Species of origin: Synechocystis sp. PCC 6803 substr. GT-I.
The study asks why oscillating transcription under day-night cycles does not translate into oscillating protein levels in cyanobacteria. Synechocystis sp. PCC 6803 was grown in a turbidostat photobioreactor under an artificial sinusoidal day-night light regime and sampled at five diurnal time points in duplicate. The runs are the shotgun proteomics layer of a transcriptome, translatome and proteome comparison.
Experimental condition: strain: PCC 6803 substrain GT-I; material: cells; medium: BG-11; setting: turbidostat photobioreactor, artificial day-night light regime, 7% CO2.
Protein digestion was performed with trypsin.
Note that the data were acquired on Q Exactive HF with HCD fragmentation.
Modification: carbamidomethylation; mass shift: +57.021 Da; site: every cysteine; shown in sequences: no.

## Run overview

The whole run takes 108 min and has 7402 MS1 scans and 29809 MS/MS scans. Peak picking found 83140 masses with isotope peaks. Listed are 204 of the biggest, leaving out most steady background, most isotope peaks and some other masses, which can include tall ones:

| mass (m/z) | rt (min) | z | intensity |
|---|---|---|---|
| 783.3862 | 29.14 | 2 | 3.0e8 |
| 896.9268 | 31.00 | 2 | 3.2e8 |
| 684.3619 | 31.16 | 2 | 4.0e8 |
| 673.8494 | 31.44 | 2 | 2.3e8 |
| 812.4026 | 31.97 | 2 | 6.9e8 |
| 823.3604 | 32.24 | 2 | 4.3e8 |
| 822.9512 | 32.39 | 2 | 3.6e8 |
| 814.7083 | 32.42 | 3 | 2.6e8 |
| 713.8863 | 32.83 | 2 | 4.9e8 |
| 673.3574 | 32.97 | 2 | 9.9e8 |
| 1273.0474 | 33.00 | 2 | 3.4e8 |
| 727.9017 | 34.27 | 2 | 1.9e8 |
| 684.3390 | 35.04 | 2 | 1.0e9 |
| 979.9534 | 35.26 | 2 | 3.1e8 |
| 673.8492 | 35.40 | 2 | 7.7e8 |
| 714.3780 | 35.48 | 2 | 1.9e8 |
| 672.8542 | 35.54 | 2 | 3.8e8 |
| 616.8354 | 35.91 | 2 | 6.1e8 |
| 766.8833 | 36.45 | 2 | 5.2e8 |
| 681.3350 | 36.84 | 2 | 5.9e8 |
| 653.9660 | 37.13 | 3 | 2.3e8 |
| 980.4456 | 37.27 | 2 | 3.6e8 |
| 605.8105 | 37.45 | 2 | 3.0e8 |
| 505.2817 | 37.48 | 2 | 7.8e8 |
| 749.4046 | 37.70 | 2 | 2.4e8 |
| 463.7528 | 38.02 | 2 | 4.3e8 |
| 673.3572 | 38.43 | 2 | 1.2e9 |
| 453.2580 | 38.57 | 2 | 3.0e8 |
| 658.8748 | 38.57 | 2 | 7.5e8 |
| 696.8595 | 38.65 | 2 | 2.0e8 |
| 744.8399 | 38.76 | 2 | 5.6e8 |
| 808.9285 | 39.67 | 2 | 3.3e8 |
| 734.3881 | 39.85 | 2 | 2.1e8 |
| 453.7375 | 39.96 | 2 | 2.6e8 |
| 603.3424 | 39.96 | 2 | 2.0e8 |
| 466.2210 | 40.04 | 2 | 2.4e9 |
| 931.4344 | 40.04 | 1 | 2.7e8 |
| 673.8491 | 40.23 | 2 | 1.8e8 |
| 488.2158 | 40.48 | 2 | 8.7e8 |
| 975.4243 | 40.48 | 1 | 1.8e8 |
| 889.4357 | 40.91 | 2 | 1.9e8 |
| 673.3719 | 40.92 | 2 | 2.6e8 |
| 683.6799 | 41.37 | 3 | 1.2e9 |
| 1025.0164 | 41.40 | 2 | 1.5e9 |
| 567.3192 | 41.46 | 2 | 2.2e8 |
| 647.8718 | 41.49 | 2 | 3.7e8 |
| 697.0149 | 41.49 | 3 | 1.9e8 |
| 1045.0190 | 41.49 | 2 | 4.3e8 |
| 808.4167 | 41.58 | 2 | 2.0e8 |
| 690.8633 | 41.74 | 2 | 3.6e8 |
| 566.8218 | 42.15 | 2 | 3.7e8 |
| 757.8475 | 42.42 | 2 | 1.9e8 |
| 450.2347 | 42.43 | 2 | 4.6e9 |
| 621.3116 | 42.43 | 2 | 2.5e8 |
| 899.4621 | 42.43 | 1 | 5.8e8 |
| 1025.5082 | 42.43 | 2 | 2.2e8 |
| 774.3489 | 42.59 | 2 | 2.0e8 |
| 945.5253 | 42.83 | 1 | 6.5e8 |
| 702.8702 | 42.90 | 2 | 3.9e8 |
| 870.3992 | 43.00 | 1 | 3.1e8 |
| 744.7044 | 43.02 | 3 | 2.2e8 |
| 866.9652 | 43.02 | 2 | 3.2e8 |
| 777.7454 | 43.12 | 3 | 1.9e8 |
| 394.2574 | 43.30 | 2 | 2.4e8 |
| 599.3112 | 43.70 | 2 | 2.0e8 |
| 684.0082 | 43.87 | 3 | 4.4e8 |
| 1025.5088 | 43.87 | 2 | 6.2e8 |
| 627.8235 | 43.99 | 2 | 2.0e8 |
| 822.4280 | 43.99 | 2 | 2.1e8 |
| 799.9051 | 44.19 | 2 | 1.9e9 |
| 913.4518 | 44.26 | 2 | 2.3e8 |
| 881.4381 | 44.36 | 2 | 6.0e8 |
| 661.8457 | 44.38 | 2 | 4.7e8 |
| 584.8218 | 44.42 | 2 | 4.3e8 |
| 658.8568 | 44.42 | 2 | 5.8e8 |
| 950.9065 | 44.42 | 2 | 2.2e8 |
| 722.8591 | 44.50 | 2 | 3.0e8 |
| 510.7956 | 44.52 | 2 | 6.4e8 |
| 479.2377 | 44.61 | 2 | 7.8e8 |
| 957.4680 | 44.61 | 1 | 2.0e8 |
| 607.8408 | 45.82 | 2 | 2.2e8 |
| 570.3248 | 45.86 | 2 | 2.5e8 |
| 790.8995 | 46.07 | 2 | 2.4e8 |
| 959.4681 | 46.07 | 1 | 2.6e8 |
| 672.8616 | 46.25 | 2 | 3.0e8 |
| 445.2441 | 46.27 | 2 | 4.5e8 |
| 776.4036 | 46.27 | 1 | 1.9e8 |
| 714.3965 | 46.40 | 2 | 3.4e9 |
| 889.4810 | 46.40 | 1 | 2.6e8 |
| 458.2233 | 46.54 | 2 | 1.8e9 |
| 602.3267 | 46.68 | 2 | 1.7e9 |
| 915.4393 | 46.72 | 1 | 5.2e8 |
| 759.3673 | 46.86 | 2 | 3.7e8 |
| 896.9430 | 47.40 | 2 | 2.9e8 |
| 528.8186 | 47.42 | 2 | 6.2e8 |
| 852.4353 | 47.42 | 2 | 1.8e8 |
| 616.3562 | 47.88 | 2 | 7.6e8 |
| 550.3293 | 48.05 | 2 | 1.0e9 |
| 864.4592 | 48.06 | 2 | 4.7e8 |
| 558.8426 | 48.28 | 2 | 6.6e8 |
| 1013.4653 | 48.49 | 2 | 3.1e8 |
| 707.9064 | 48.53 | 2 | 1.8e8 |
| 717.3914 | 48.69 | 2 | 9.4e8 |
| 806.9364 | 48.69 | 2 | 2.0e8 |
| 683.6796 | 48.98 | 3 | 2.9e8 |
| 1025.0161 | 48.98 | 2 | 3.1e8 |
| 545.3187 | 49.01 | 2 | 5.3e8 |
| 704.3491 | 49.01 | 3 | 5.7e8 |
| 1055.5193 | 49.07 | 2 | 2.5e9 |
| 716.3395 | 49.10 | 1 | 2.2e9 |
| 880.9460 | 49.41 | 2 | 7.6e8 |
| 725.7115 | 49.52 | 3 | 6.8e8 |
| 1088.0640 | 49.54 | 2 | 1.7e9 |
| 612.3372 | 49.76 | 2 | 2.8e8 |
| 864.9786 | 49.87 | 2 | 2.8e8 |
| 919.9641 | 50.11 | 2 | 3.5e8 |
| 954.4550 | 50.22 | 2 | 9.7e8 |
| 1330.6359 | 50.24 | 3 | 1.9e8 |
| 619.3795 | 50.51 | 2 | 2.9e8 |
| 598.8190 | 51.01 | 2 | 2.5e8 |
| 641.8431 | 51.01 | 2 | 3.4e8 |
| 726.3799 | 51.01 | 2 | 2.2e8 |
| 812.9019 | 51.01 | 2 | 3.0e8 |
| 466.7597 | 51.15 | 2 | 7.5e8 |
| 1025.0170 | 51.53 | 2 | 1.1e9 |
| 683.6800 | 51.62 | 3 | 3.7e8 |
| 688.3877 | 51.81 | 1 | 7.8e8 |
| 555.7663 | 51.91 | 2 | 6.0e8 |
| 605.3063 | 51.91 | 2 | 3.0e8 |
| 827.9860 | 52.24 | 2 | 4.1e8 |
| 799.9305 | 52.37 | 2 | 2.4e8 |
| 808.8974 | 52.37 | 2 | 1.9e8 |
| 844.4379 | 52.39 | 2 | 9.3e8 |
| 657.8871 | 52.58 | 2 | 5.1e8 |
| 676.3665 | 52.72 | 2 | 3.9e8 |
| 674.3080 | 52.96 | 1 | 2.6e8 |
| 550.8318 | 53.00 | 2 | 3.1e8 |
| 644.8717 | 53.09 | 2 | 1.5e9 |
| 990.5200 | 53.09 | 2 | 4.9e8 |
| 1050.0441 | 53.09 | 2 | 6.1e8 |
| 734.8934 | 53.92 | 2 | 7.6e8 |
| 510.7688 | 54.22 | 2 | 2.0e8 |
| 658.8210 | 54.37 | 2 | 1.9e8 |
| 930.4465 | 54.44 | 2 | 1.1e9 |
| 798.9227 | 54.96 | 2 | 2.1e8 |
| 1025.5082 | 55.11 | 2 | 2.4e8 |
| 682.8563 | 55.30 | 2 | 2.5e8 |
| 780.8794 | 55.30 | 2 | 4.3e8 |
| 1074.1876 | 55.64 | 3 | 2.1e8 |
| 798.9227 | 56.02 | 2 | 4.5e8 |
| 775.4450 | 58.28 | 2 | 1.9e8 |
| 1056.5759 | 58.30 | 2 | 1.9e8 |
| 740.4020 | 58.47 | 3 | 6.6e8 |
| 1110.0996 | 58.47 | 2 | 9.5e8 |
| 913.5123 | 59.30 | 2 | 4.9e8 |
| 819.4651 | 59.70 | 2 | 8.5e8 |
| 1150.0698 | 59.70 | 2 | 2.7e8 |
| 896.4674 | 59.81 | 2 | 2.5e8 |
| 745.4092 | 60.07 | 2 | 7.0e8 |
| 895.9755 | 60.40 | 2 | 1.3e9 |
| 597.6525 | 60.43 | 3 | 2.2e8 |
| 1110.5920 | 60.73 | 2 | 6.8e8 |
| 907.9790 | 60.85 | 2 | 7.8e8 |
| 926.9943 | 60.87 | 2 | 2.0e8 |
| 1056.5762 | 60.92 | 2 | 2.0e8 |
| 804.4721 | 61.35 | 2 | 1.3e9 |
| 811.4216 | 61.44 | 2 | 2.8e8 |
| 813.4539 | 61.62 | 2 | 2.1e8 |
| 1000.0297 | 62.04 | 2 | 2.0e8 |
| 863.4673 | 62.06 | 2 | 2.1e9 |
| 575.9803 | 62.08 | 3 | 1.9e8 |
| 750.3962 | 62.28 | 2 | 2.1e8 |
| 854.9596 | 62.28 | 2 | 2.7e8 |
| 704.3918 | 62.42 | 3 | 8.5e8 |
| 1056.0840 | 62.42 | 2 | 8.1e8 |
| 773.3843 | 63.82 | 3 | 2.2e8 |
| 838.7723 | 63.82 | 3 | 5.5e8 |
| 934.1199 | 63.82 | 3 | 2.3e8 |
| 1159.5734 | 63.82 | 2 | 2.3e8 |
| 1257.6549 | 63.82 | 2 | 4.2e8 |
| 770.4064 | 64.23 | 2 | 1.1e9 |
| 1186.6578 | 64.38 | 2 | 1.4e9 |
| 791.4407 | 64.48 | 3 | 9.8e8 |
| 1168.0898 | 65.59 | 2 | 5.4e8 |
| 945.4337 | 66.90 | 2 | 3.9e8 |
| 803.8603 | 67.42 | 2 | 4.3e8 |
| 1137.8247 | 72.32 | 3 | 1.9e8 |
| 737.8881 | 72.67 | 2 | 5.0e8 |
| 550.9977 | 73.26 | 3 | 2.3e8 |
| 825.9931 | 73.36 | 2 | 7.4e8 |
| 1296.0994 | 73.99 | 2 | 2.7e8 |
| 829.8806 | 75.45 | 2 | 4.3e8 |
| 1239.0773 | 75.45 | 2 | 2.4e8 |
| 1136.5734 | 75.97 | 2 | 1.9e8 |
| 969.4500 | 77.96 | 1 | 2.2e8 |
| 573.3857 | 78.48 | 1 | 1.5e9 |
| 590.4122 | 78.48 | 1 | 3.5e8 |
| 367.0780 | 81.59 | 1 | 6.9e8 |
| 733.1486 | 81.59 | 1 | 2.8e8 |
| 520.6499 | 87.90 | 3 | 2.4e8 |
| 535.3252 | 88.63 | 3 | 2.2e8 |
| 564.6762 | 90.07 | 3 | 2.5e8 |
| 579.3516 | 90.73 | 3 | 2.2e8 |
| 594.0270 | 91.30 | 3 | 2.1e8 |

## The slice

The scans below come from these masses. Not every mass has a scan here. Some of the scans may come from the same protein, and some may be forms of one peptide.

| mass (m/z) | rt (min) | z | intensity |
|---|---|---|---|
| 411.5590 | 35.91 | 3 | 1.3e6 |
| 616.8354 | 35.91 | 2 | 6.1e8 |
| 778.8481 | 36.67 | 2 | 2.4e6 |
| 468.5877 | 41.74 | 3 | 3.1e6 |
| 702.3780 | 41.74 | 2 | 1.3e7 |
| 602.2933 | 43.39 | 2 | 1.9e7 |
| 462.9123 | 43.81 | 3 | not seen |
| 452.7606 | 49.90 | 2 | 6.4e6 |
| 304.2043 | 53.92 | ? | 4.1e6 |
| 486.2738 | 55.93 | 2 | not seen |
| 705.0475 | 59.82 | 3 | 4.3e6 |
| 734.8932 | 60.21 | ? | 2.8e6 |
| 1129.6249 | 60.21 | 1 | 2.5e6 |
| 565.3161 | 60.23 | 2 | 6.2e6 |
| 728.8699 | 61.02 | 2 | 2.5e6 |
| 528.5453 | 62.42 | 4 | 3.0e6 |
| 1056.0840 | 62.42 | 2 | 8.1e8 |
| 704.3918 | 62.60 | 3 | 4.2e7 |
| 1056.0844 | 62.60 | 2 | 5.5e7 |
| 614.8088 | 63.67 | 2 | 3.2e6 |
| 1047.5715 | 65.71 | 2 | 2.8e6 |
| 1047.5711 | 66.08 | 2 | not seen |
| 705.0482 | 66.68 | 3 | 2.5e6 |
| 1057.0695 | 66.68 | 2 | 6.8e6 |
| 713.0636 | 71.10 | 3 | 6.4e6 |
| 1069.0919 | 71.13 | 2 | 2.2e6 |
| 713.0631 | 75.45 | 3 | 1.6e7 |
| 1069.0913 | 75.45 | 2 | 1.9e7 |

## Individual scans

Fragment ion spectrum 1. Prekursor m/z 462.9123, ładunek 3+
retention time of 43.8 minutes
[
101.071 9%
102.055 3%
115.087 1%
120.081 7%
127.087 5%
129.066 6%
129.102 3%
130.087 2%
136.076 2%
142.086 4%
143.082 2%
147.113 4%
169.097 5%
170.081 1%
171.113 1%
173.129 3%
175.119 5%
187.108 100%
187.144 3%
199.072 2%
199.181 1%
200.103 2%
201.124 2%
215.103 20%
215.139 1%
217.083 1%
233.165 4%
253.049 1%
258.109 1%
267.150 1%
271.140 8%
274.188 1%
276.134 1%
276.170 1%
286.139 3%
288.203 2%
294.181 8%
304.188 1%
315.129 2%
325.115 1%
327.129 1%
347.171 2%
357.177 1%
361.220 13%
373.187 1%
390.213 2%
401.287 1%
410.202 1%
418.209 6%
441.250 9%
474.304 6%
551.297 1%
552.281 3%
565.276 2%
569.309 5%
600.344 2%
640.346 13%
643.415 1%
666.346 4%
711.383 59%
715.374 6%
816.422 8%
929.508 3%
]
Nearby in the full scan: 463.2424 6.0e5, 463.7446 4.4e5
Explained peaks: 175.119 y1 +R, 274.188 y2 +V, 361.220 y3 +S, 474.304 y4 +I, 715.374 y7 +N[Ammonia-loss]GS, 816.422 y8 +T, 929.508 y9 +L, 129.066 b2 +GA, 258.109 b3 +E, 600.344 y6-H2O, 327.129 b4-H2O, 101.071 a2, 102.055 imm. E
Interpretation: GAESLLTN[Ammonia-loss]GSISVR
How sure: favoured
Source protein: Phycobilisome 32.1 kDa linker polypeptide, phycocyanin-associated, rod 1 (cpcC1, P73203), if the peptide is right

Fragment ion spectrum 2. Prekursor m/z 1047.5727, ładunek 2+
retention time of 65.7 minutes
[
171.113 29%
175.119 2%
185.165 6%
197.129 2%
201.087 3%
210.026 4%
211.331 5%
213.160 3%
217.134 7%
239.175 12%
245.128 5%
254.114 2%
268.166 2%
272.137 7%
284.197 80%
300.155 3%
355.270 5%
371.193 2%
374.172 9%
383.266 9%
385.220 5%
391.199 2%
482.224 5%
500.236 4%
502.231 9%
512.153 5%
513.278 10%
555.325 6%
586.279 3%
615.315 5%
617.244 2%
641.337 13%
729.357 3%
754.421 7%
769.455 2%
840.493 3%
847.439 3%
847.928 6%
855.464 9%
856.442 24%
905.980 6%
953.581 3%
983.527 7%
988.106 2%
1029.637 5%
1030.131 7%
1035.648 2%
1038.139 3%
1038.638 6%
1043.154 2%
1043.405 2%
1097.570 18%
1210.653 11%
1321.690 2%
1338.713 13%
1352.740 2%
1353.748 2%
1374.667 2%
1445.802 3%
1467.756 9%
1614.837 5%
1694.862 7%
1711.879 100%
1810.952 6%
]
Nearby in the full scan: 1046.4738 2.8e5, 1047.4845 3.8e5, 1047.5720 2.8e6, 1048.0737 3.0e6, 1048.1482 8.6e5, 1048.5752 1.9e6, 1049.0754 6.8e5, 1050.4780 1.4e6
Explained peaks: 175.119 y1 +R, 272.137 y2 +N[Ammonia-loss], 385.220 y3 +I, 513.278 y4 +Q, 641.337 y5 +Q, 754.421 y6 +L, 855.464 y7 +T, 983.527 y8 +Q, 1097.570 y9 +N, 1210.653 y10 +L, 1338.713 y11 +Q, 1467.756 y12 +E, 1614.837 y13 +F, 1711.879 y14 +P, 856.442 y14²⁺, 1810.952 y15 +V, 905.980 y15²⁺, 171.113 b2 +AV, 284.197 b3 +I, 383.266 b4 +V, 1321.690 y11-NH3, 1694.862 y14-NH3, 847.439 y14-H2O²⁺, 847.928 y14-NH3²⁺, 355.270 a4, 185.165 internal-VI-CO, 197.129 internal-VP, 213.160 internal-VI, 217.134 internal-PF-CO, 245.128 internal-PF, 371.193 internal-EQL, 374.172 internal-PFE, 502.231 internal-PFEQ, 615.315 internal-PFEQL, 729.357 internal-PFEQLN
Interpretation: AVIVPFEQLNQTLQQIN[Ammonia-loss]R
How sure: favoured
Source protein: Phycobilisome 32.1 kDa linker polypeptide, phycocyanin-associated, rod 1 (cpcC1, P73203), if the peptide is right

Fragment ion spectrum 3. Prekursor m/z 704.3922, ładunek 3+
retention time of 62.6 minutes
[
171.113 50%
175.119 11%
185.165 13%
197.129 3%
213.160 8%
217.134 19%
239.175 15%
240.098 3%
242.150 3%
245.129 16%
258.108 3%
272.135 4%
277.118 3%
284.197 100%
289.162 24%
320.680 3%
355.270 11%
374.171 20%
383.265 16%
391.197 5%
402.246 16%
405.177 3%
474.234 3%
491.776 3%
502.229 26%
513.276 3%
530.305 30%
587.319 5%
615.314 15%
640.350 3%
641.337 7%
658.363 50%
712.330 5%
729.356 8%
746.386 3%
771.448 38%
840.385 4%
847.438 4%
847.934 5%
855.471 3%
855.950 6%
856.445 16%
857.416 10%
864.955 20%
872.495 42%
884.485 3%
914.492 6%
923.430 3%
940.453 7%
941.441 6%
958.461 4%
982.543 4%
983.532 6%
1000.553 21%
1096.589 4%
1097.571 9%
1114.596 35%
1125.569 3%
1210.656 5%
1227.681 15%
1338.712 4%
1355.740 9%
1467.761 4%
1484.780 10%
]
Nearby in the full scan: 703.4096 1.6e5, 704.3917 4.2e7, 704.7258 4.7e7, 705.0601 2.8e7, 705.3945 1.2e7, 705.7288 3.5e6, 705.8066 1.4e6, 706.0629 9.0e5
Explained peaks: 175.119 y1 +R, 289.162 y2 +N, 402.246 y3 +I, 530.305 y4 +Q, 658.363 y5 +Q, 771.448 y6 +L, 872.495 y7 +T, 1000.553 y8 +Q, 1114.596 y9 +N, 1227.681 y10 +L, 1355.740 y11 +Q, 1484.780 y12 +E, 864.955 y14²⁺ +PF, 914.492 y15²⁺ +V, 171.113 b2 +AV, 284.197 b3 +I, 383.265 b4 +V, 884.485 b8, 272.135 y2-NH3, 513.276 y4-NH3, 641.337 y5-NH3, 855.471 y7-NH3, 982.543 y8-H2O, 983.532 y8-NH3, 491.776 y8-H2O²⁺, 1096.589 y9-H2O, 1097.571 y9-NH3, 1210.656 y10-NH3, 1338.712 y11-NH3, 1467.761 y12-NH3, 855.950 y14-H2O²⁺, 856.445 y14-NH3²⁺, 355.270 a4, 185.165 internal-VI-CO, 197.129 internal-VP, 213.160 internal-VI, 217.134 internal-PF-CO, 240.098 internal-EQ-H2O, 242.150 internal-QL, 245.129 internal-PF, 258.108 internal-EQ, 277.118 internal-FE, 374.171 internal-PFE, 405.177 internal-FEQ, 502.229 internal-PFEQ, 615.314 internal-PFEQL, 729.356 internal-PFEQLN
Interpretation: AVIVPFEQLNQTLQQINR
How sure: secure
Source protein: Phycobilisome 32.1 kDa linker polypeptide, phycocyanin-associated, rod 1 (cpcC1, P73203)

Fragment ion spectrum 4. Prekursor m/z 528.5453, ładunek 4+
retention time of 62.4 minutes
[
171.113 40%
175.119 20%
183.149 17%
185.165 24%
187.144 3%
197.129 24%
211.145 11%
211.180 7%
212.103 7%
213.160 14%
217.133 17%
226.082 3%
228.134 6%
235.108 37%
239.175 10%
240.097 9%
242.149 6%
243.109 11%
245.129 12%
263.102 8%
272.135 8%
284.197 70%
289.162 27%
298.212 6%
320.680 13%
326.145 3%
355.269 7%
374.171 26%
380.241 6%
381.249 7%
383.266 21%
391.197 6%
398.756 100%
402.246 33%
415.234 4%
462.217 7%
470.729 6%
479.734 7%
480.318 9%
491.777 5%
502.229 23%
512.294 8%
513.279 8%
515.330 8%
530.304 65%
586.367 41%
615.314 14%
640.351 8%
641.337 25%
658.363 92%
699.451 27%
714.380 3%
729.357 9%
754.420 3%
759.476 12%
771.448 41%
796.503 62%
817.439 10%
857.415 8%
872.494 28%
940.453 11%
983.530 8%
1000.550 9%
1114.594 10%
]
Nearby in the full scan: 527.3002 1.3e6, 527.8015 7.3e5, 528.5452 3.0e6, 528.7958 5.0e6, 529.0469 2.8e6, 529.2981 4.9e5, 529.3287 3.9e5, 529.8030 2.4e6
The same neutral mass as scan 3, in a different charge state and at about the same time. The peaks in common include that scan's y2, y3, y4, y5, y6, y7, y8 and y9.
Explained peaks: 175.119 y1 +R, 289.162 y2 +N, 402.246 y3 +I, 530.304 y4 +Q, 658.363 y5 +Q, 771.448 y6 +L, 872.494 y7 +T, 1000.550 y8 +Q, 1114.594 y9 +N, 171.113 b2 +AV, 284.197 b3 +I, 383.266 b4 +V, 480.318 b5 +P, 272.135 y2-NH3, 512.294 y4-H2O, 513.279 y4-NH3, 641.337 y5-NH3, 754.420 y6-NH3, 983.530 y8-NH3, 491.777 y8-H2O²⁺, 355.269 a4, 185.165 internal-VI-CO, 197.129 internal-VP, 213.160 internal-VI, 217.133 internal-PF-CO, 228.134 internal-LN, 242.149 internal-QL, 243.109 internal-NQ, 245.129 internal-PF, 374.171 internal-PFE, 502.229 internal-PFEQ, 615.314 internal-PFEQL, 729.357 internal-PFEQLN
Interpretation: AVIVPFEQLNQTLQQINR
How sure: secure
Source protein: Phycobilisome 32.1 kDa linker polypeptide, phycocyanin-associated, rod 1 (cpcC1, P73203)

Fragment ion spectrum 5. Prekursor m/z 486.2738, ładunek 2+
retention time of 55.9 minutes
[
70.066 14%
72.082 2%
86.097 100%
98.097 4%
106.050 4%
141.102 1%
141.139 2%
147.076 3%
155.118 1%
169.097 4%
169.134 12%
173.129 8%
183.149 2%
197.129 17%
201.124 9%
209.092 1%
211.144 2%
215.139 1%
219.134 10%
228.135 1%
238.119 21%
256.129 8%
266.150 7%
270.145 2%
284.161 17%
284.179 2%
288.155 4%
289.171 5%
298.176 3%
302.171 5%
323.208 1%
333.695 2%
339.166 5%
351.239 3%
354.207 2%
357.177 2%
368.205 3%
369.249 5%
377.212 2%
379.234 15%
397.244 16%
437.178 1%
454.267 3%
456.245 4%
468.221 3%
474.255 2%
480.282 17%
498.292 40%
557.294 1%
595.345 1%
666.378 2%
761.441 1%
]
Explained peaks: 106.050 y1 +S, 219.134 y2 +L, 474.255 y5 +PAS, 197.129 b2 +[Delta:H(2)C(2)]-VA, 284.161 b3 +S, 397.244 b4 +I, 498.292 b5 +T, 595.345 b6 +P, 666.378 b7 +A, 201.124 y2-H2O, 288.155 y3-H2O, 456.245 y5-H2O, 557.294 y6-H2O, 266.150 b3-H2O, 379.234 b4-H2O, 480.282 b5-H2O, 98.097 a1, 169.134 a2, 369.249 a4, 141.102 internal-PA-CO, 169.097 internal-PA, 215.139 internal-IT, 238.119 internal-PAS-H2O, 256.129 internal-PAS, 270.145 internal-TPA, 302.171 internal-SIT, 357.177 internal-TPAS, 70.066 imm. P, 72.082 imm. V, 86.097 imm. L/I
Interpretation: [Delta:H(2)C(2)]-VASITPASLS
How sure: probable
Source protein: Phycobilisome 32.1 kDa linker polypeptide, phycocyanin-associated, rod 1 (cpcC1, P73203)

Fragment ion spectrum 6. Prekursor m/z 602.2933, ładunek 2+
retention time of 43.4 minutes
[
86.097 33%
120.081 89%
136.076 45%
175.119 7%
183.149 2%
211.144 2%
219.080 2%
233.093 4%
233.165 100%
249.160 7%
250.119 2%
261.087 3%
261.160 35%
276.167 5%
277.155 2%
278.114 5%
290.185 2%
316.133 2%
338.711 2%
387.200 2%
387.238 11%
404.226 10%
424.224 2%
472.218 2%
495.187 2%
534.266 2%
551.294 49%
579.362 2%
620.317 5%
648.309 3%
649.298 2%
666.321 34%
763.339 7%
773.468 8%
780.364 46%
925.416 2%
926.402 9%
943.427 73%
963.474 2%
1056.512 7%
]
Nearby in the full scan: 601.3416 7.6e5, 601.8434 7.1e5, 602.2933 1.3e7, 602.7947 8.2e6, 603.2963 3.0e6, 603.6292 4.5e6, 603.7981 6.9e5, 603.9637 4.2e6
Explained peaks: 175.119 y1 +R, 276.167 y2 +T, 404.226 y3 +Q, 551.294 y4 +F, 666.321 y5 +N[Deamidated], 780.364 y6 +N, 943.427 y7 +Y, 472.218 y7²⁺, 1056.512 y8 +L, 261.160 b2 +FL, 424.224 b3 +Y, 387.200 y3-NH3, 534.266 y4-NH3, 648.309 y5-H2O, 649.298 y5-NH3, 763.339 y6-NH3, 925.416 y7-H2O, 926.402 y7-NH3, 233.165 a2, 249.160 internal-LY-CO, 250.119 internal-YN-CO, 277.155 internal-LY, 278.114 internal-YN, 86.097 imm. L/I, 120.081 imm. F, 136.076 imm. Y
Interpretation: FLYNN[Deamidated]FQTR
How sure: secure
Source protein: Phycobilisome 32.1 kDa linker polypeptide, phycocyanin-associated, rod 1 (cpcC1, P73203)

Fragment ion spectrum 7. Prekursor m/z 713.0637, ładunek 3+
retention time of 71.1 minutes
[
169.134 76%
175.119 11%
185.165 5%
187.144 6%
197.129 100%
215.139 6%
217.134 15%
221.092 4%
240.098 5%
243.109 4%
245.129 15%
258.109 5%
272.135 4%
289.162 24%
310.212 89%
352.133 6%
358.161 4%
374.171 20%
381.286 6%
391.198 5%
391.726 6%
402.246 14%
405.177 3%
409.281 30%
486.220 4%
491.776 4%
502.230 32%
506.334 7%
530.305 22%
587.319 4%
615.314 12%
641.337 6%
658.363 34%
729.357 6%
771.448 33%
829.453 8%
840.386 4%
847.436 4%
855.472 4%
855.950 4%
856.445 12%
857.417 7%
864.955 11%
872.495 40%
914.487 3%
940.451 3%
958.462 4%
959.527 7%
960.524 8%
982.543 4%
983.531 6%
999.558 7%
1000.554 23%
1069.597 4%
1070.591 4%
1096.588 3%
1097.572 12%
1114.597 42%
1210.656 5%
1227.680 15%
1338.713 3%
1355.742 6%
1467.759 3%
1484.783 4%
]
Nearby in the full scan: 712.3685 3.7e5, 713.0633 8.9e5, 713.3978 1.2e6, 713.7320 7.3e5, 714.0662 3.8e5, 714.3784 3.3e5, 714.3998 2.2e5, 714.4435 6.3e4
Relative to scan 3, the neutral mass is about 26.01 Da heavier. Shared peaks include that scan's y7, y8, y9, y10, y11, y12, y14²⁺ and y15²⁺. Shifted by that mass: that scan's b2 to 197.129, b3 to 310.212, b4 to 409.281.
Explained peaks: 175.119 y1 +R, 289.162 y2 +N, 402.246 y3 +I, 530.305 y4 +Q, 658.363 y5 +Q, 771.448 y6 +L, 872.495 y7 +T, 1000.554 y8 +Q, 1114.597 y9 +N, 1227.680 y10 +L, 1355.742 y11 +Q, 1484.783 y12 +E, 864.955 y14²⁺ +PF, 914.487 y15²⁺ +V, 197.129 b2 +[Delta:H(2)C(2)]-AV, 310.212 b3 +I, 409.281 b4 +V, 506.334 b5 +P, 272.135 y2-NH3, 641.337 y5-NH3, 855.472 y7-NH3, 982.543 y8-H2O, 983.531 y8-NH3, 491.776 y8-H2O²⁺, 1096.588 y9-H2O, 1097.572 y9-NH3, 1210.656 y10-NH3, 1338.713 y11-NH3, 1467.759 y12-NH3, 855.950 y14-H2O²⁺, 856.445 y14-NH3²⁺, 169.134 a2, 381.286 a4, 187.144 internal-TL-CO, 215.139 internal-TL, 217.134 internal-PF-CO, 240.098 internal-EQ-H2O, 243.109 internal-NQ, 245.129 internal-PF, 258.109 internal-EQ, 374.171 internal-PFE, 405.177 internal-FEQ, 502.230 internal-PFEQ, 615.314 internal-PFEQL, 729.357 internal-PFEQLN
Interpretation: [Delta:H(2)C(2)]-AVIVPFEQLNQTLQQINR
How sure: probable
Source protein: Phycobilisome 32.1 kDa linker polypeptide, phycocyanin-associated, rod 1 (cpcC1, P73203)

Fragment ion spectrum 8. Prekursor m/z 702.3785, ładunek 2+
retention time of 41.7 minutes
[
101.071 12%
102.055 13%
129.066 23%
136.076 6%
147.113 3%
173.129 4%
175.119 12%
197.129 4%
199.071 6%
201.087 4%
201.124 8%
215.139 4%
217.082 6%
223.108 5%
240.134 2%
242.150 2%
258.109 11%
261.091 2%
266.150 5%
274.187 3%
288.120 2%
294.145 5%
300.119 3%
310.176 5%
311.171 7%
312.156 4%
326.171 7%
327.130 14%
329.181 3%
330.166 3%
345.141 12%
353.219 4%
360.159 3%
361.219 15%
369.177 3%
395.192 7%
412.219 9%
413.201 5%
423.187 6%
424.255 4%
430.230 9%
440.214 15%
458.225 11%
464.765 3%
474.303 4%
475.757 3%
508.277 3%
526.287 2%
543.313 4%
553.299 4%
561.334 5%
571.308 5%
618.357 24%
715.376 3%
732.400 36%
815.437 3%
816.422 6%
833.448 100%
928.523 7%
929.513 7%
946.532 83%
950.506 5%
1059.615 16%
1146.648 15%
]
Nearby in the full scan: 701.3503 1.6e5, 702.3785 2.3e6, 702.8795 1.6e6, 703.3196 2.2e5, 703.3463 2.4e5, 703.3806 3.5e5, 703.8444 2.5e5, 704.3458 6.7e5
Explained peaks: 175.119 y1 +R, 274.187 y2 +V, 361.219 y3 +S, 474.303 y4 +I, 561.334 y5 +S, 618.357 y6 +G, 732.400 y7 +N, 833.448 y8 +T, 946.532 y9 +L, 1059.615 y10 +L, 1146.648 y11 +S, 129.066 b2 +GA, 258.109 b3 +E, 345.141 b4 +S, 458.225 b5 +L, 571.308 b6 +L, 715.376 y7-NH3, 815.437 y8-H2O, 816.422 y8-NH3, 928.523 y9-H2O, 929.513 y9-NH3, 464.765 y9-H2O²⁺, 327.130 b4-H2O, 440.214 b5-H2O, 553.299 b6-H2O, 101.071 a2, 430.230 a5, 543.313 a6, 173.129 internal-SL-CO, 197.129 internal-LT-H2O, 199.071 internal-ES-H2O, 201.087 internal-AE, 201.124 internal-SL, 215.139 internal-LT, 217.082 internal-ES, 288.120 internal-AES, 311.171 internal-LTN-H2O, 312.156 internal-ESL-H2O, 329.181 internal-LTN, 330.166 internal-ESL, 102.055 imm. E
Interpretation: GAESLLTNGSISVR
How sure: secure
Source protein: Phycobilisome 32.1 kDa linker polypeptide, phycocyanin-associated, rod 1 (cpcC1, P73203)

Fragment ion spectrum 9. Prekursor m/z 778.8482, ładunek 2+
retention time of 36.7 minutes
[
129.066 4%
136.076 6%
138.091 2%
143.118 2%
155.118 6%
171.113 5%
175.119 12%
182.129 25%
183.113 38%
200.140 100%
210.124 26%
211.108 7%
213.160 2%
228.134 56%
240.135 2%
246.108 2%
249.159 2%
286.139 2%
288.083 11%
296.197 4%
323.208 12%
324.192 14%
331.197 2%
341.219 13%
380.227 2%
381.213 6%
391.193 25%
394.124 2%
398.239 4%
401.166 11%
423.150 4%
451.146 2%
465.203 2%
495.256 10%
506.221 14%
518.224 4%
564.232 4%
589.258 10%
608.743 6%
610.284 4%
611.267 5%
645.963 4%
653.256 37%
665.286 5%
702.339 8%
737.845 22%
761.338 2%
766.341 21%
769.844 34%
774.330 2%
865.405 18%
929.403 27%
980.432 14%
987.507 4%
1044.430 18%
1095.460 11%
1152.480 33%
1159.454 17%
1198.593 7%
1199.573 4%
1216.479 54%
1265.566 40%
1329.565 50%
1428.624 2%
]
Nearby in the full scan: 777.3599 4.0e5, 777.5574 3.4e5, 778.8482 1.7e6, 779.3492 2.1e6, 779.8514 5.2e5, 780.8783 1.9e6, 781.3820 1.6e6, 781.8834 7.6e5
Explained peaks: 175.119 y1 +R, 391.193 y3 +SE, 506.221 y4 +D, 653.256 y5 +M[Oxidation], 766.341 y6 +I, 929.403 y7 +Y, 465.203 y7²⁺, 1044.430 y8 +D, 1159.454 y9 +N[Deamidated], 1216.479 y10 +G, 608.743 y10²⁺, 1329.565 y11 +L, 665.286 y11²⁺, 1428.624 y12 +V, 228.134 b2 +QV, 341.219 b3 +L, 398.239 b4 +G, 589.258 y5-CH4SO, 702.339 y6-CH4SO, 865.405 y7-CH4SO, 980.432 y8-CH4SO, 1095.460 y9-CH4SO, 1152.480 y10-CH4SO, 1265.566 y11-CH4SO, 210.124 b2-H2O, 211.108 b2-NH3, 323.208 b3-H2O, 324.192 b3-NH3, 380.227 b4-H2O, 381.213 b4-NH3, 495.256 b5-H2O, 610.284 b6-H2O, 611.267 b6-NH3, 774.330 b7-NH3, 200.140 a2, 769.844 precursor-H2O²⁺, 143.118 internal-LG-CO, 171.113 internal-LG, 213.160 internal-VL, 286.139 internal-LGN[Deamidated], 288.083 internal-GN[Deamidated]D, 394.124 internal-N[Deamidated]DY, 401.166 internal-LGN[Deamidated]D, 451.146 internal-GN[Deamidated]DY, 136.076 imm. Y
Interpretation: QVLGN[Deamidated]DYIM[Oxidation]DSER
How sure: secure
Source protein: Phycobilisome 32.1 kDa linker polypeptide, phycocyanin-associated, rod 1 (cpcC1, P73203)

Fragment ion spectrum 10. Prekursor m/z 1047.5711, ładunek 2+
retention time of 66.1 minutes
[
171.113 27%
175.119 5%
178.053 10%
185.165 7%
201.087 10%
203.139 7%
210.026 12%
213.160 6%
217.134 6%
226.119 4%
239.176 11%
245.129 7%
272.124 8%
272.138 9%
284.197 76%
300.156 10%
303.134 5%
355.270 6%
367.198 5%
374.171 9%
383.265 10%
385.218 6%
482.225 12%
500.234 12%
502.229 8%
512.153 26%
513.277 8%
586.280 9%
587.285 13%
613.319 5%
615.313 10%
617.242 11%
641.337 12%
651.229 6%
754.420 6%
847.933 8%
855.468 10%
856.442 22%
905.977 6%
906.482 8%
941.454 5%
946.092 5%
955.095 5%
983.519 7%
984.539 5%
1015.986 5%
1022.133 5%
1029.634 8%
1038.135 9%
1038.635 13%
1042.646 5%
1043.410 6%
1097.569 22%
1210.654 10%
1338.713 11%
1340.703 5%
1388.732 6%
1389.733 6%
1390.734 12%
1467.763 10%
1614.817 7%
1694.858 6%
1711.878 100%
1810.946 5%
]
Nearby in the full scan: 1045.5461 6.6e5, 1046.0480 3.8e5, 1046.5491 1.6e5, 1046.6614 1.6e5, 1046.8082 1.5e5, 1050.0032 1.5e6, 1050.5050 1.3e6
Relative to scan 4, the neutral mass is about 17.02 Da lighter. Shared peaks include that scan's b2, b3, b4 and y1. Shifted by that mass: that scan's y2 to 272.138, y3 to 385.218, y4 to 513.277, y5 to 641.337, y6 to 754.420.
Explained peaks: 175.119 y1 +R, 272.138 y2 +N[Ammonia-loss], 385.218 y3 +I, 513.277 y4 +Q, 641.337 y5 +Q, 754.420 y6 +L, 855.468 y7 +T, 983.519 y8 +Q, 1097.569 y9 +N, 1210.654 y10 +L, 1338.713 y11 +Q, 1467.763 y12 +E, 1614.817 y13 +F, 1711.878 y14 +P, 856.442 y14²⁺, 1810.946 y15 +V, 905.977 y15²⁺, 171.113 b2 +AV, 284.197 b3 +I, 383.265 b4 +V, 1694.858 y14-NH3, 847.933 y14-NH3²⁺, 355.270 a4, 185.165 internal-VI-CO, 213.160 internal-VI, 217.134 internal-PF-CO, 245.129 internal-PF, 374.171 internal-PFE, 502.229 internal-PFEQ, 615.313 internal-PFEQL, 906.482 y15²⁺ iso1
Interpretation: AVIVPFEQLNQTLQQIN[Ammonia-loss]R
How sure: favoured
Source protein: Phycobilisome 32.1 kDa linker polypeptide, phycocyanin-associated, rod 1 (cpcC1, P73203), if the peptide is right

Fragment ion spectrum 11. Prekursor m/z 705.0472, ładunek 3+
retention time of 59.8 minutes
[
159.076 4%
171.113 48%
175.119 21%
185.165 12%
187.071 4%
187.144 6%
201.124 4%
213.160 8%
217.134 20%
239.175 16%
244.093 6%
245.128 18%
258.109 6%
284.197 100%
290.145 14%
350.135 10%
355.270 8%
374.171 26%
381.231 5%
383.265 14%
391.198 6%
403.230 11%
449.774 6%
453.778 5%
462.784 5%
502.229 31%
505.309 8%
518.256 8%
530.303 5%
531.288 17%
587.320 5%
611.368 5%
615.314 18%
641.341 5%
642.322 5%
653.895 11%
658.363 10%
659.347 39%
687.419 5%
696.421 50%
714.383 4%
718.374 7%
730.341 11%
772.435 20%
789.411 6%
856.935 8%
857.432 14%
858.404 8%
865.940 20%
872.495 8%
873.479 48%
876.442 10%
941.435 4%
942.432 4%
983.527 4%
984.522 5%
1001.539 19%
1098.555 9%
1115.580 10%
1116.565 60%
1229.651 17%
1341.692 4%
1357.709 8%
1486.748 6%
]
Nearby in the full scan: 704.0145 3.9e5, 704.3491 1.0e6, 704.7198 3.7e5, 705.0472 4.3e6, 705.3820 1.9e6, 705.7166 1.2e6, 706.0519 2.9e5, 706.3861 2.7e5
Compared with scan 3, this peptide measures about 1.96 Da heavier. Shared peaks include that scan's b2, b3, b4 and y1. Shifted by that mass, divided by the ion's charge: scan 3's y9 to 1116.565, y10 to 1229.651, y11 to 1357.709, y12 to 1486.748, y14²⁺ to 865.940.
Explained peaks: 175.119 y1 +R, 290.145 y2 +N[Deamidated], 403.230 y3 +I, 531.288 y4 +Q, 659.347 y5 +Q, 772.435 y6 +L, 873.479 y7 +T, 1001.539 y8 +Q, 1116.565 y9 +N[Deamidated], 1229.651 y10 +L, 1357.709 y11 +Q, 1486.748 y12 +E, 865.940 y14²⁺ +PF, 171.113 b2 +AV, 284.197 b3 +I, 383.265 b4 +V, 642.322 y5-NH3, 983.527 y8-H2O, 1098.555 y9-H2O, 856.935 y14-H2O²⁺, 857.432 y14-NH3²⁺, 355.270 a4, 185.165 internal-VI-CO, 213.160 internal-VI, 217.134 internal-PF-CO, 244.093 internal-N[Deamidated]Q, 245.128 internal-PF, 258.109 internal-EQ, 374.171 internal-PFE, 502.229 internal-PFEQ, 615.314 internal-PFEQL, 730.341 internal-PFEQLN[Deamidated]
Interpretation: AVIVPFEQLN[Deamidated]QTLQQIN[Deamidated]R
How sure: secure
Source protein: Phycobilisome 32.1 kDa linker polypeptide, phycocyanin-associated, rod 1 (cpcC1, P73203)

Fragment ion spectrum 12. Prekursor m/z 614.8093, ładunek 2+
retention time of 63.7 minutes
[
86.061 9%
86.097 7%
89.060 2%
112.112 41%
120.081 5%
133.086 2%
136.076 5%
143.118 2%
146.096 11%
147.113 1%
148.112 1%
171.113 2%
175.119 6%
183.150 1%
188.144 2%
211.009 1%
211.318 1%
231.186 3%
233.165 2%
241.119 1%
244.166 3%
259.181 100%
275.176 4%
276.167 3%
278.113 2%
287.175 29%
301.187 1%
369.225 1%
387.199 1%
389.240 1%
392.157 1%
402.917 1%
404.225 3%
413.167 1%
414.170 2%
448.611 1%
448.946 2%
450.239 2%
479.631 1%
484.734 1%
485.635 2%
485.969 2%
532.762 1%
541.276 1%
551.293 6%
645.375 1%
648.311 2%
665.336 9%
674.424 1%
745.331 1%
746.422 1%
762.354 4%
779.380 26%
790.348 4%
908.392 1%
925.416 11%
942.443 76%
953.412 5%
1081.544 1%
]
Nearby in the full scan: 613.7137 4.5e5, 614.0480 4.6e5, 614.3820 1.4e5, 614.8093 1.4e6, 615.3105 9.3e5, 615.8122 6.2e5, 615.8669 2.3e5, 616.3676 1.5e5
Explained peaks: none made
Interpretation: no reliable match

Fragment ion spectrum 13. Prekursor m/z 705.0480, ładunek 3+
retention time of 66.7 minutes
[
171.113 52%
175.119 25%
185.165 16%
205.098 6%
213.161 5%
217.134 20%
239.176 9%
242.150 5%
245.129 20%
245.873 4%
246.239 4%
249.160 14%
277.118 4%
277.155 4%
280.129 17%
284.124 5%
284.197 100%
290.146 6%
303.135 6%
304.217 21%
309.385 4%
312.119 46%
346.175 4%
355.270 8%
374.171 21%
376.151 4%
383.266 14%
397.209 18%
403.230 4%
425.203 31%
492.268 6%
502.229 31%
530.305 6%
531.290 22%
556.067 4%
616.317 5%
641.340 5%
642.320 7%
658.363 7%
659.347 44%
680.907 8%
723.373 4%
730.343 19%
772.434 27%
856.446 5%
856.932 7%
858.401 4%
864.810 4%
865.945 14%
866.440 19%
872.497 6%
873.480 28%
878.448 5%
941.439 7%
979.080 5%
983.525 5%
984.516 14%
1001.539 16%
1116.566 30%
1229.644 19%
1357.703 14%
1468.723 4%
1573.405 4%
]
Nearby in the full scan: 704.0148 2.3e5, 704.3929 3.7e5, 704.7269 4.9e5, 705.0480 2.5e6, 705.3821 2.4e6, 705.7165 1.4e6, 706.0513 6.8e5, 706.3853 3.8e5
The same precursor as scan 11, but 7 min later. Recurring here: that scan's y5, y6, y7, y8, y9, y10, y11 and y14²⁺.
Explained peaks: 175.119 y1 +R, 290.146 y2 +N[Deamidated], 403.230 y3 +I, 531.290 y4 +Q, 659.347 y5 +Q, 772.434 y6 +L, 873.480 y7 +T, 1001.539 y8 +Q, 1116.566 y9 +N[Deamidated], 1229.644 y10 +L, 1357.703 y11 +Q, 865.945 y14²⁺ +PFE, 171.113 b2 +AV, 284.197 b3 +I, 383.266 b4 +V, 642.320 y5-NH3, 856.446 y7-NH3, 983.525 y8-H2O, 984.516 y8-NH3, 492.268 y8-H2O²⁺, 856.932 y14-H2O²⁺, 355.270 a4, 185.165 internal-VI-CO, 213.161 internal-VI, 217.134 internal-PF-CO, 242.150 internal-QL, 245.129 internal-PF, 277.118 internal-FE, 374.171 internal-PFE, 502.229 internal-PFEQ, 730.343 internal-PFEQLN[Deamidated], 866.440 y14²⁺ iso1
Interpretation: AVIVPFEQLN[Deamidated]QTLQQIN[Deamidated]R
How sure: secure
Source protein: Phycobilisome 32.1 kDa linker polypeptide, phycocyanin-associated, rod 1 (cpcC1, P73203)

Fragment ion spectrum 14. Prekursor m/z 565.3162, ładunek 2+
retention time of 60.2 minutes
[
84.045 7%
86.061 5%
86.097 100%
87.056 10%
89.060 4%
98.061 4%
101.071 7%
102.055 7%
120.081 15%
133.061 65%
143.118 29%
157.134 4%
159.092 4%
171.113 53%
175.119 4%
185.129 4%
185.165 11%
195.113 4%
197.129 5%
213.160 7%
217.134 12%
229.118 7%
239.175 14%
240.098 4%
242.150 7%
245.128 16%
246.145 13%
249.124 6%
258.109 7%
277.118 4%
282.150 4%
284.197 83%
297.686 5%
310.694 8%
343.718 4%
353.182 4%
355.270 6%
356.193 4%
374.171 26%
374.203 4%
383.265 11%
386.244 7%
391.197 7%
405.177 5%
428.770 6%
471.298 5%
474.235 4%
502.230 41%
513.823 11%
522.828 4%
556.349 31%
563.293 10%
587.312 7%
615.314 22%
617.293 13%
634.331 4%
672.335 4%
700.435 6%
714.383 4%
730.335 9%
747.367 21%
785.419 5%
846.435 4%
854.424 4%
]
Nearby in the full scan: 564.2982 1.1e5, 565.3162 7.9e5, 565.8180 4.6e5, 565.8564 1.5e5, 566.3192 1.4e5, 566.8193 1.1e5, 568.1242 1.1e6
Against scan 4, this peptide measures about 981.53 Da lighter. Shared peaks include scan 4's b2, b3 and b4. Moved by the same mass: that scan's y9 to 133.061 (y1 here).
Explained peaks: 133.061 y1 +N, 246.145 y2 +L, 374.203 y3 +Q, 747.367 y6 +PFE, 846.435 y7 +V, 171.113 b2 +AV, 284.197 b3 +I, 383.265 b4 +V, 229.118 y2-NH3, 356.193 y3-H2O, 730.335 y6-NH3, 143.118 a2, 355.270 a4, 185.165 internal-VI-CO, 197.129 internal-VP, 213.160 internal-VI, 217.134 internal-PF-CO, 240.098 internal-EQ-H2O, 242.150 internal-QL, 245.128 internal-PF, 249.124 internal-FE-CO, 258.109 internal-EQ, 277.118 internal-FE, 374.171 internal-PFE, 405.177 internal-FEQ, 502.230 internal-PFEQ, 615.314 internal-PFEQL, 84.045 imm. E-H2O, 86.097 imm. L/I, 87.056 imm. N, 101.071 imm. Q, 102.055 imm. E, 120.081 imm. F
Interpretation: AVIVPFEQLN
How sure: secure
Source protein: Phycobilisome 32.1 kDa linker polypeptide, phycocyanin-associated, rod 1 (cpcC1, P73203)

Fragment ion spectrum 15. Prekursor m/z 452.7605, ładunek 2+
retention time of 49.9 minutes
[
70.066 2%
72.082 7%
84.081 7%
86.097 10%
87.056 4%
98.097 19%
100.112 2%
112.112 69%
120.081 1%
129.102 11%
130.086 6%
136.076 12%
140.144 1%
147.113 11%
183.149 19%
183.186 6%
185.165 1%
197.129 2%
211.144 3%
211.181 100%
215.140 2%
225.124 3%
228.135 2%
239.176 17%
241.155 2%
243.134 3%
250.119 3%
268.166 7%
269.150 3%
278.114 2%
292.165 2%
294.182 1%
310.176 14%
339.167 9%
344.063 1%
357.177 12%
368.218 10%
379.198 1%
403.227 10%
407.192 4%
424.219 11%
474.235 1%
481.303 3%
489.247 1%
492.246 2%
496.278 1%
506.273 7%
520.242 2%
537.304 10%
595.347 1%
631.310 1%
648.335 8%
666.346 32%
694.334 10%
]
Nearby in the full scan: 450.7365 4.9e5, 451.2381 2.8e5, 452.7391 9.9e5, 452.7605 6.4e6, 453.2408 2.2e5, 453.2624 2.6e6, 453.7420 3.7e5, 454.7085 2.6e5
Explained peaks: 147.113 y1 +K, 310.176 y2 +Y, 424.219 y3 +N, 537.304 y4 +L, 666.346 y5 +E, 239.176 b2 +[Delta:H(2)C(2)]-VI, 368.218 b3 +E, 481.303 b4 +L, 595.347 b5 +N, 129.102 y1-H2O, 130.086 y1-NH3, 292.165 y2-H2O, 407.192 y3-NH3, 648.335 y5-H2O, 98.097 a1, 211.181 a2, 215.140 internal-IE-CO, 225.124 internal-IE-H2O, 228.135 internal-LN, 243.134 internal-IE, 250.119 internal-NY-CO, 278.114 internal-NY, 339.167 internal-ELN-H2O, 357.177 internal-ELN, 520.242 internal-ELNY, 72.082 imm. V, 84.081 imm. K-NH3, 86.097 imm. L/I, 87.056 imm. N, 136.076 imm. Y
Interpretation: [Delta:H(2)C(2)]-VIELNYK
How sure: probable
Source protein: Phycobilisome 32.1 kDa linker polypeptide, phycocyanin-associated, rod 1 (cpcC1, P73203)

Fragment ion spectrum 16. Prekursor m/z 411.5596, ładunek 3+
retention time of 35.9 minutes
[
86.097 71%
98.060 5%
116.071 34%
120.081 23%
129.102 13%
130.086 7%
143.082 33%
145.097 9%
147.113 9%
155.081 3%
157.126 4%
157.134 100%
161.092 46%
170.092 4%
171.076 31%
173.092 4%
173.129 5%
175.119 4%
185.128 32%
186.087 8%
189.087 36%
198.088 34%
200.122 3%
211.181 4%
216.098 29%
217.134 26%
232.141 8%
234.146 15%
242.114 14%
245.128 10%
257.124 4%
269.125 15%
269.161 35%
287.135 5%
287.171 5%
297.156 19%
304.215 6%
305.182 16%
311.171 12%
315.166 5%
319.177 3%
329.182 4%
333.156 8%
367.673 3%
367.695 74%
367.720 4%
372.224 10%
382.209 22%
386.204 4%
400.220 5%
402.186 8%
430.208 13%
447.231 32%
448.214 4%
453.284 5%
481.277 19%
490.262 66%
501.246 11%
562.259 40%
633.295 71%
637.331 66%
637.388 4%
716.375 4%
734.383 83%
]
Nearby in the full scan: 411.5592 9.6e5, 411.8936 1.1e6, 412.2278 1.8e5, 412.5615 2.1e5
Explained peaks: 147.113 y1 +K, 234.146 y2 +S, 305.182 y3 +A, 490.262 y5 +GQ, 637.331 y6 +F, 734.383 y7 +P, 367.695 y7²⁺, 185.128 b2 +AL, 400.220 b5 +GGT, 129.102 y1-H2O, 130.086 y1-NH3, 287.171 y3-H2O, 716.375 y7-H2O, 382.209 b5-H2O, 481.277 b6-H2O, 157.134 a2, 372.224 a5, 186.087 internal-GQ, 198.088 internal-GGT-H2O, 216.098 internal-GGT, 217.134 internal-PF-CO, 245.128 internal-PF, 257.124 internal-GQA, 269.125 internal-QAS-H2O, 287.135 internal-QAS, 315.166 internal-GGTV, 329.182 internal-LGGT, 333.156 internal-FGQ, 430.208 internal-PFGQ, 501.246 internal-PFGQA, 86.097 imm. L/I, 120.081 imm. F
Interpretation: ALGGTVPFGQASK
How sure: secure
Source protein: Phycobilisome 32.1 kDa linker polypeptide, phycocyanin-associated, rod 1 (cpcC1, P73203)

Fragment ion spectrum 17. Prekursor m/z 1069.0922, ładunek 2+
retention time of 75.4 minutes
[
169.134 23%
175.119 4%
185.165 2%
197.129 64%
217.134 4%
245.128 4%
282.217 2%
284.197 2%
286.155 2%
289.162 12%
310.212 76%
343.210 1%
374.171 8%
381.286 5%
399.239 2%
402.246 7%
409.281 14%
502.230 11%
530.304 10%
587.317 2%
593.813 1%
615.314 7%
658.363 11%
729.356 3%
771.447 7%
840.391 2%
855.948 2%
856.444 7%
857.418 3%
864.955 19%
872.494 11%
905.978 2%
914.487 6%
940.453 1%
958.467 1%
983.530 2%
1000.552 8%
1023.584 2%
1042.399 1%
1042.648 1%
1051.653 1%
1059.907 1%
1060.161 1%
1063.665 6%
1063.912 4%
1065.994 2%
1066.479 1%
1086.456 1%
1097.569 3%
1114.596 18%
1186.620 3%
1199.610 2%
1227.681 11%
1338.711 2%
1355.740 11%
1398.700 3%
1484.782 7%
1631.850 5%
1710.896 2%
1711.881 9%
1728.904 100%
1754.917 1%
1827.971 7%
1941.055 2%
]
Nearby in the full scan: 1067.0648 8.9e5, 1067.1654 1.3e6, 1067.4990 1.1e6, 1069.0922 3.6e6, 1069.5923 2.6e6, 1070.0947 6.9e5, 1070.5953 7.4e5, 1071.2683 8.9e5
Same neutral mass as scan 7, at another charge, but 4 min later. The peaks in common include scan 7's y7, y8, y9, y10, y11, y12, y14²⁺ and y15²⁺.
Explained peaks: 175.119 y1 +R, 289.162 y2 +N, 402.246 y3 +I, 530.304 y4 +Q, 658.363 y5 +Q, 771.447 y6 +L, 872.494 y7 +T, 1000.552 y8 +Q, 1114.596 y9 +N, 1227.681 y10 +L, 1355.740 y11 +Q, 1484.782 y12 +E, 1631.850 y13 +F, 1728.904 y14 +P, 864.955 y14²⁺, 1827.971 y15 +V, 914.487 y15²⁺, 1941.055 y16 +I, 197.129 b2 +[Delta:H(2)C(2)]-AV, 310.212 b3 +I, 409.281 b4 +V, 1023.584 b9, 983.530 y8-NH3, 1097.569 y9-NH3, 1338.711 y11-NH3, 1710.896 y14-H2O, 1711.881 y14-NH3, 855.948 y14-H2O²⁺, 856.444 y14-NH3²⁺, 905.978 y15-NH3²⁺, 169.134 a2, 282.217 a3, 381.286 a4, 217.134 internal-PF-CO, 245.128 internal-PF, 374.171 internal-PFE, 502.230 internal-PFEQ, 615.314 internal-PFEQL, 729.356 internal-PFEQLN
Interpretation: [Delta:H(2)C(2)]-AVIVPFEQLNQTLQQINR
How sure: probable
Source protein: Phycobilisome 32.1 kDa linker polypeptide, phycocyanin-associated, rod 1 (cpcC1, P73203)

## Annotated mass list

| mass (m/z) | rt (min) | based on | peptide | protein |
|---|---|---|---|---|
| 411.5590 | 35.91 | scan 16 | ALGGTVPFGQASK | cpcC1 |
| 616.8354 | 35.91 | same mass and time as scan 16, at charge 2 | ALGGTVPFGQASK | cpcC1 |
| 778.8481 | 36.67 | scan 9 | QVLGN[Deamidated]DYIM[Oxidation]DSER | cpcC1 |
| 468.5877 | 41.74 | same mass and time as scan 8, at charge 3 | GAESLLTNGSISVR | cpcC1 |
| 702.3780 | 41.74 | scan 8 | GAESLLTNGSISVR | cpcC1 |
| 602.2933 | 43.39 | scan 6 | FLYNN[Deamidated]FQTR | cpcC1 |
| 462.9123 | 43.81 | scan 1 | GAESLLTN[Ammonia-loss]GSISVR (uncertain) | cpcC1, if the peptide is right |
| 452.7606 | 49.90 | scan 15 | [Delta:H(2)C(2)]-VIELNYK | cpcC1 |
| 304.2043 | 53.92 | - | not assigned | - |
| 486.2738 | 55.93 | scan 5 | [Delta:H(2)C(2)]-VASITPASLS | cpcC1 |
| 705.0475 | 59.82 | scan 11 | AVIVPFEQLN[Deamidated]QTLQQIN[Deamidated]R | cpcC1 |
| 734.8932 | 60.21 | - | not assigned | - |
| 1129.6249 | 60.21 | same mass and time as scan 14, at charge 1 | AVIVPFEQLN | cpcC1 |
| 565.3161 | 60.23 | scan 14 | AVIVPFEQLN | cpcC1 |
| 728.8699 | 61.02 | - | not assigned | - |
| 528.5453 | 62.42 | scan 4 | AVIVPFEQLNQTLQQINR | cpcC1 |
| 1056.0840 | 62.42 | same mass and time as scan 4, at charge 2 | AVIVPFEQLNQTLQQINR | cpcC1 |
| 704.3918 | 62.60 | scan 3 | AVIVPFEQLNQTLQQINR | cpcC1 |
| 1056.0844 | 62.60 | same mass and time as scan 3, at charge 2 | AVIVPFEQLNQTLQQINR | cpcC1 |
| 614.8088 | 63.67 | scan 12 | not assigned | - |
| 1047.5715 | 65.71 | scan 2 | AVIVPFEQLNQTLQQIN[Ammonia-loss]R (uncertain) | cpcC1, if the peptide is right |
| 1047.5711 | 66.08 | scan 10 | AVIVPFEQLNQTLQQIN[Ammonia-loss]R (uncertain) | cpcC1, if the peptide is right |
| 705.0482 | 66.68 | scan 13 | AVIVPFEQLN[Deamidated]QTLQQIN[Deamidated]R | cpcC1 |
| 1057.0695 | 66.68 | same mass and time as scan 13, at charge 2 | AVIVPFEQLN[Deamidated]QTLQQIN[Deamidated]R | cpcC1 |
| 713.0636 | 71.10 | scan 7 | [Delta:H(2)C(2)]-AVIVPFEQLNQTLQQINR | cpcC1 |
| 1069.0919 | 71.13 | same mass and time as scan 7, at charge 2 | [Delta:H(2)C(2)]-AVIVPFEQLNQTLQQINR | cpcC1 |
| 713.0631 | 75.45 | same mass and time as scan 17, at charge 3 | [Delta:H(2)C(2)]-AVIVPFEQLNQTLQQINR | cpcC1 |
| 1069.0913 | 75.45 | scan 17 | [Delta:H(2)C(2)]-AVIVPFEQLNQTLQQINR | cpcC1 |

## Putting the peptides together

- Scans 3, 4, 5, 6, 7, 8, 9, 11, 13, 14, 15, 16 and 17: 8 peptides of Phycobilisome 32.1 kDa linker polypeptide, phycocyanin-associated, rod 1 (cpcC1, P73203). These scans cover residues 42-54, 57-70, 86-101, 225-237, 260-277 and 282-291 of its 291 residues. Scans 1, 2 and 10 may belong here too.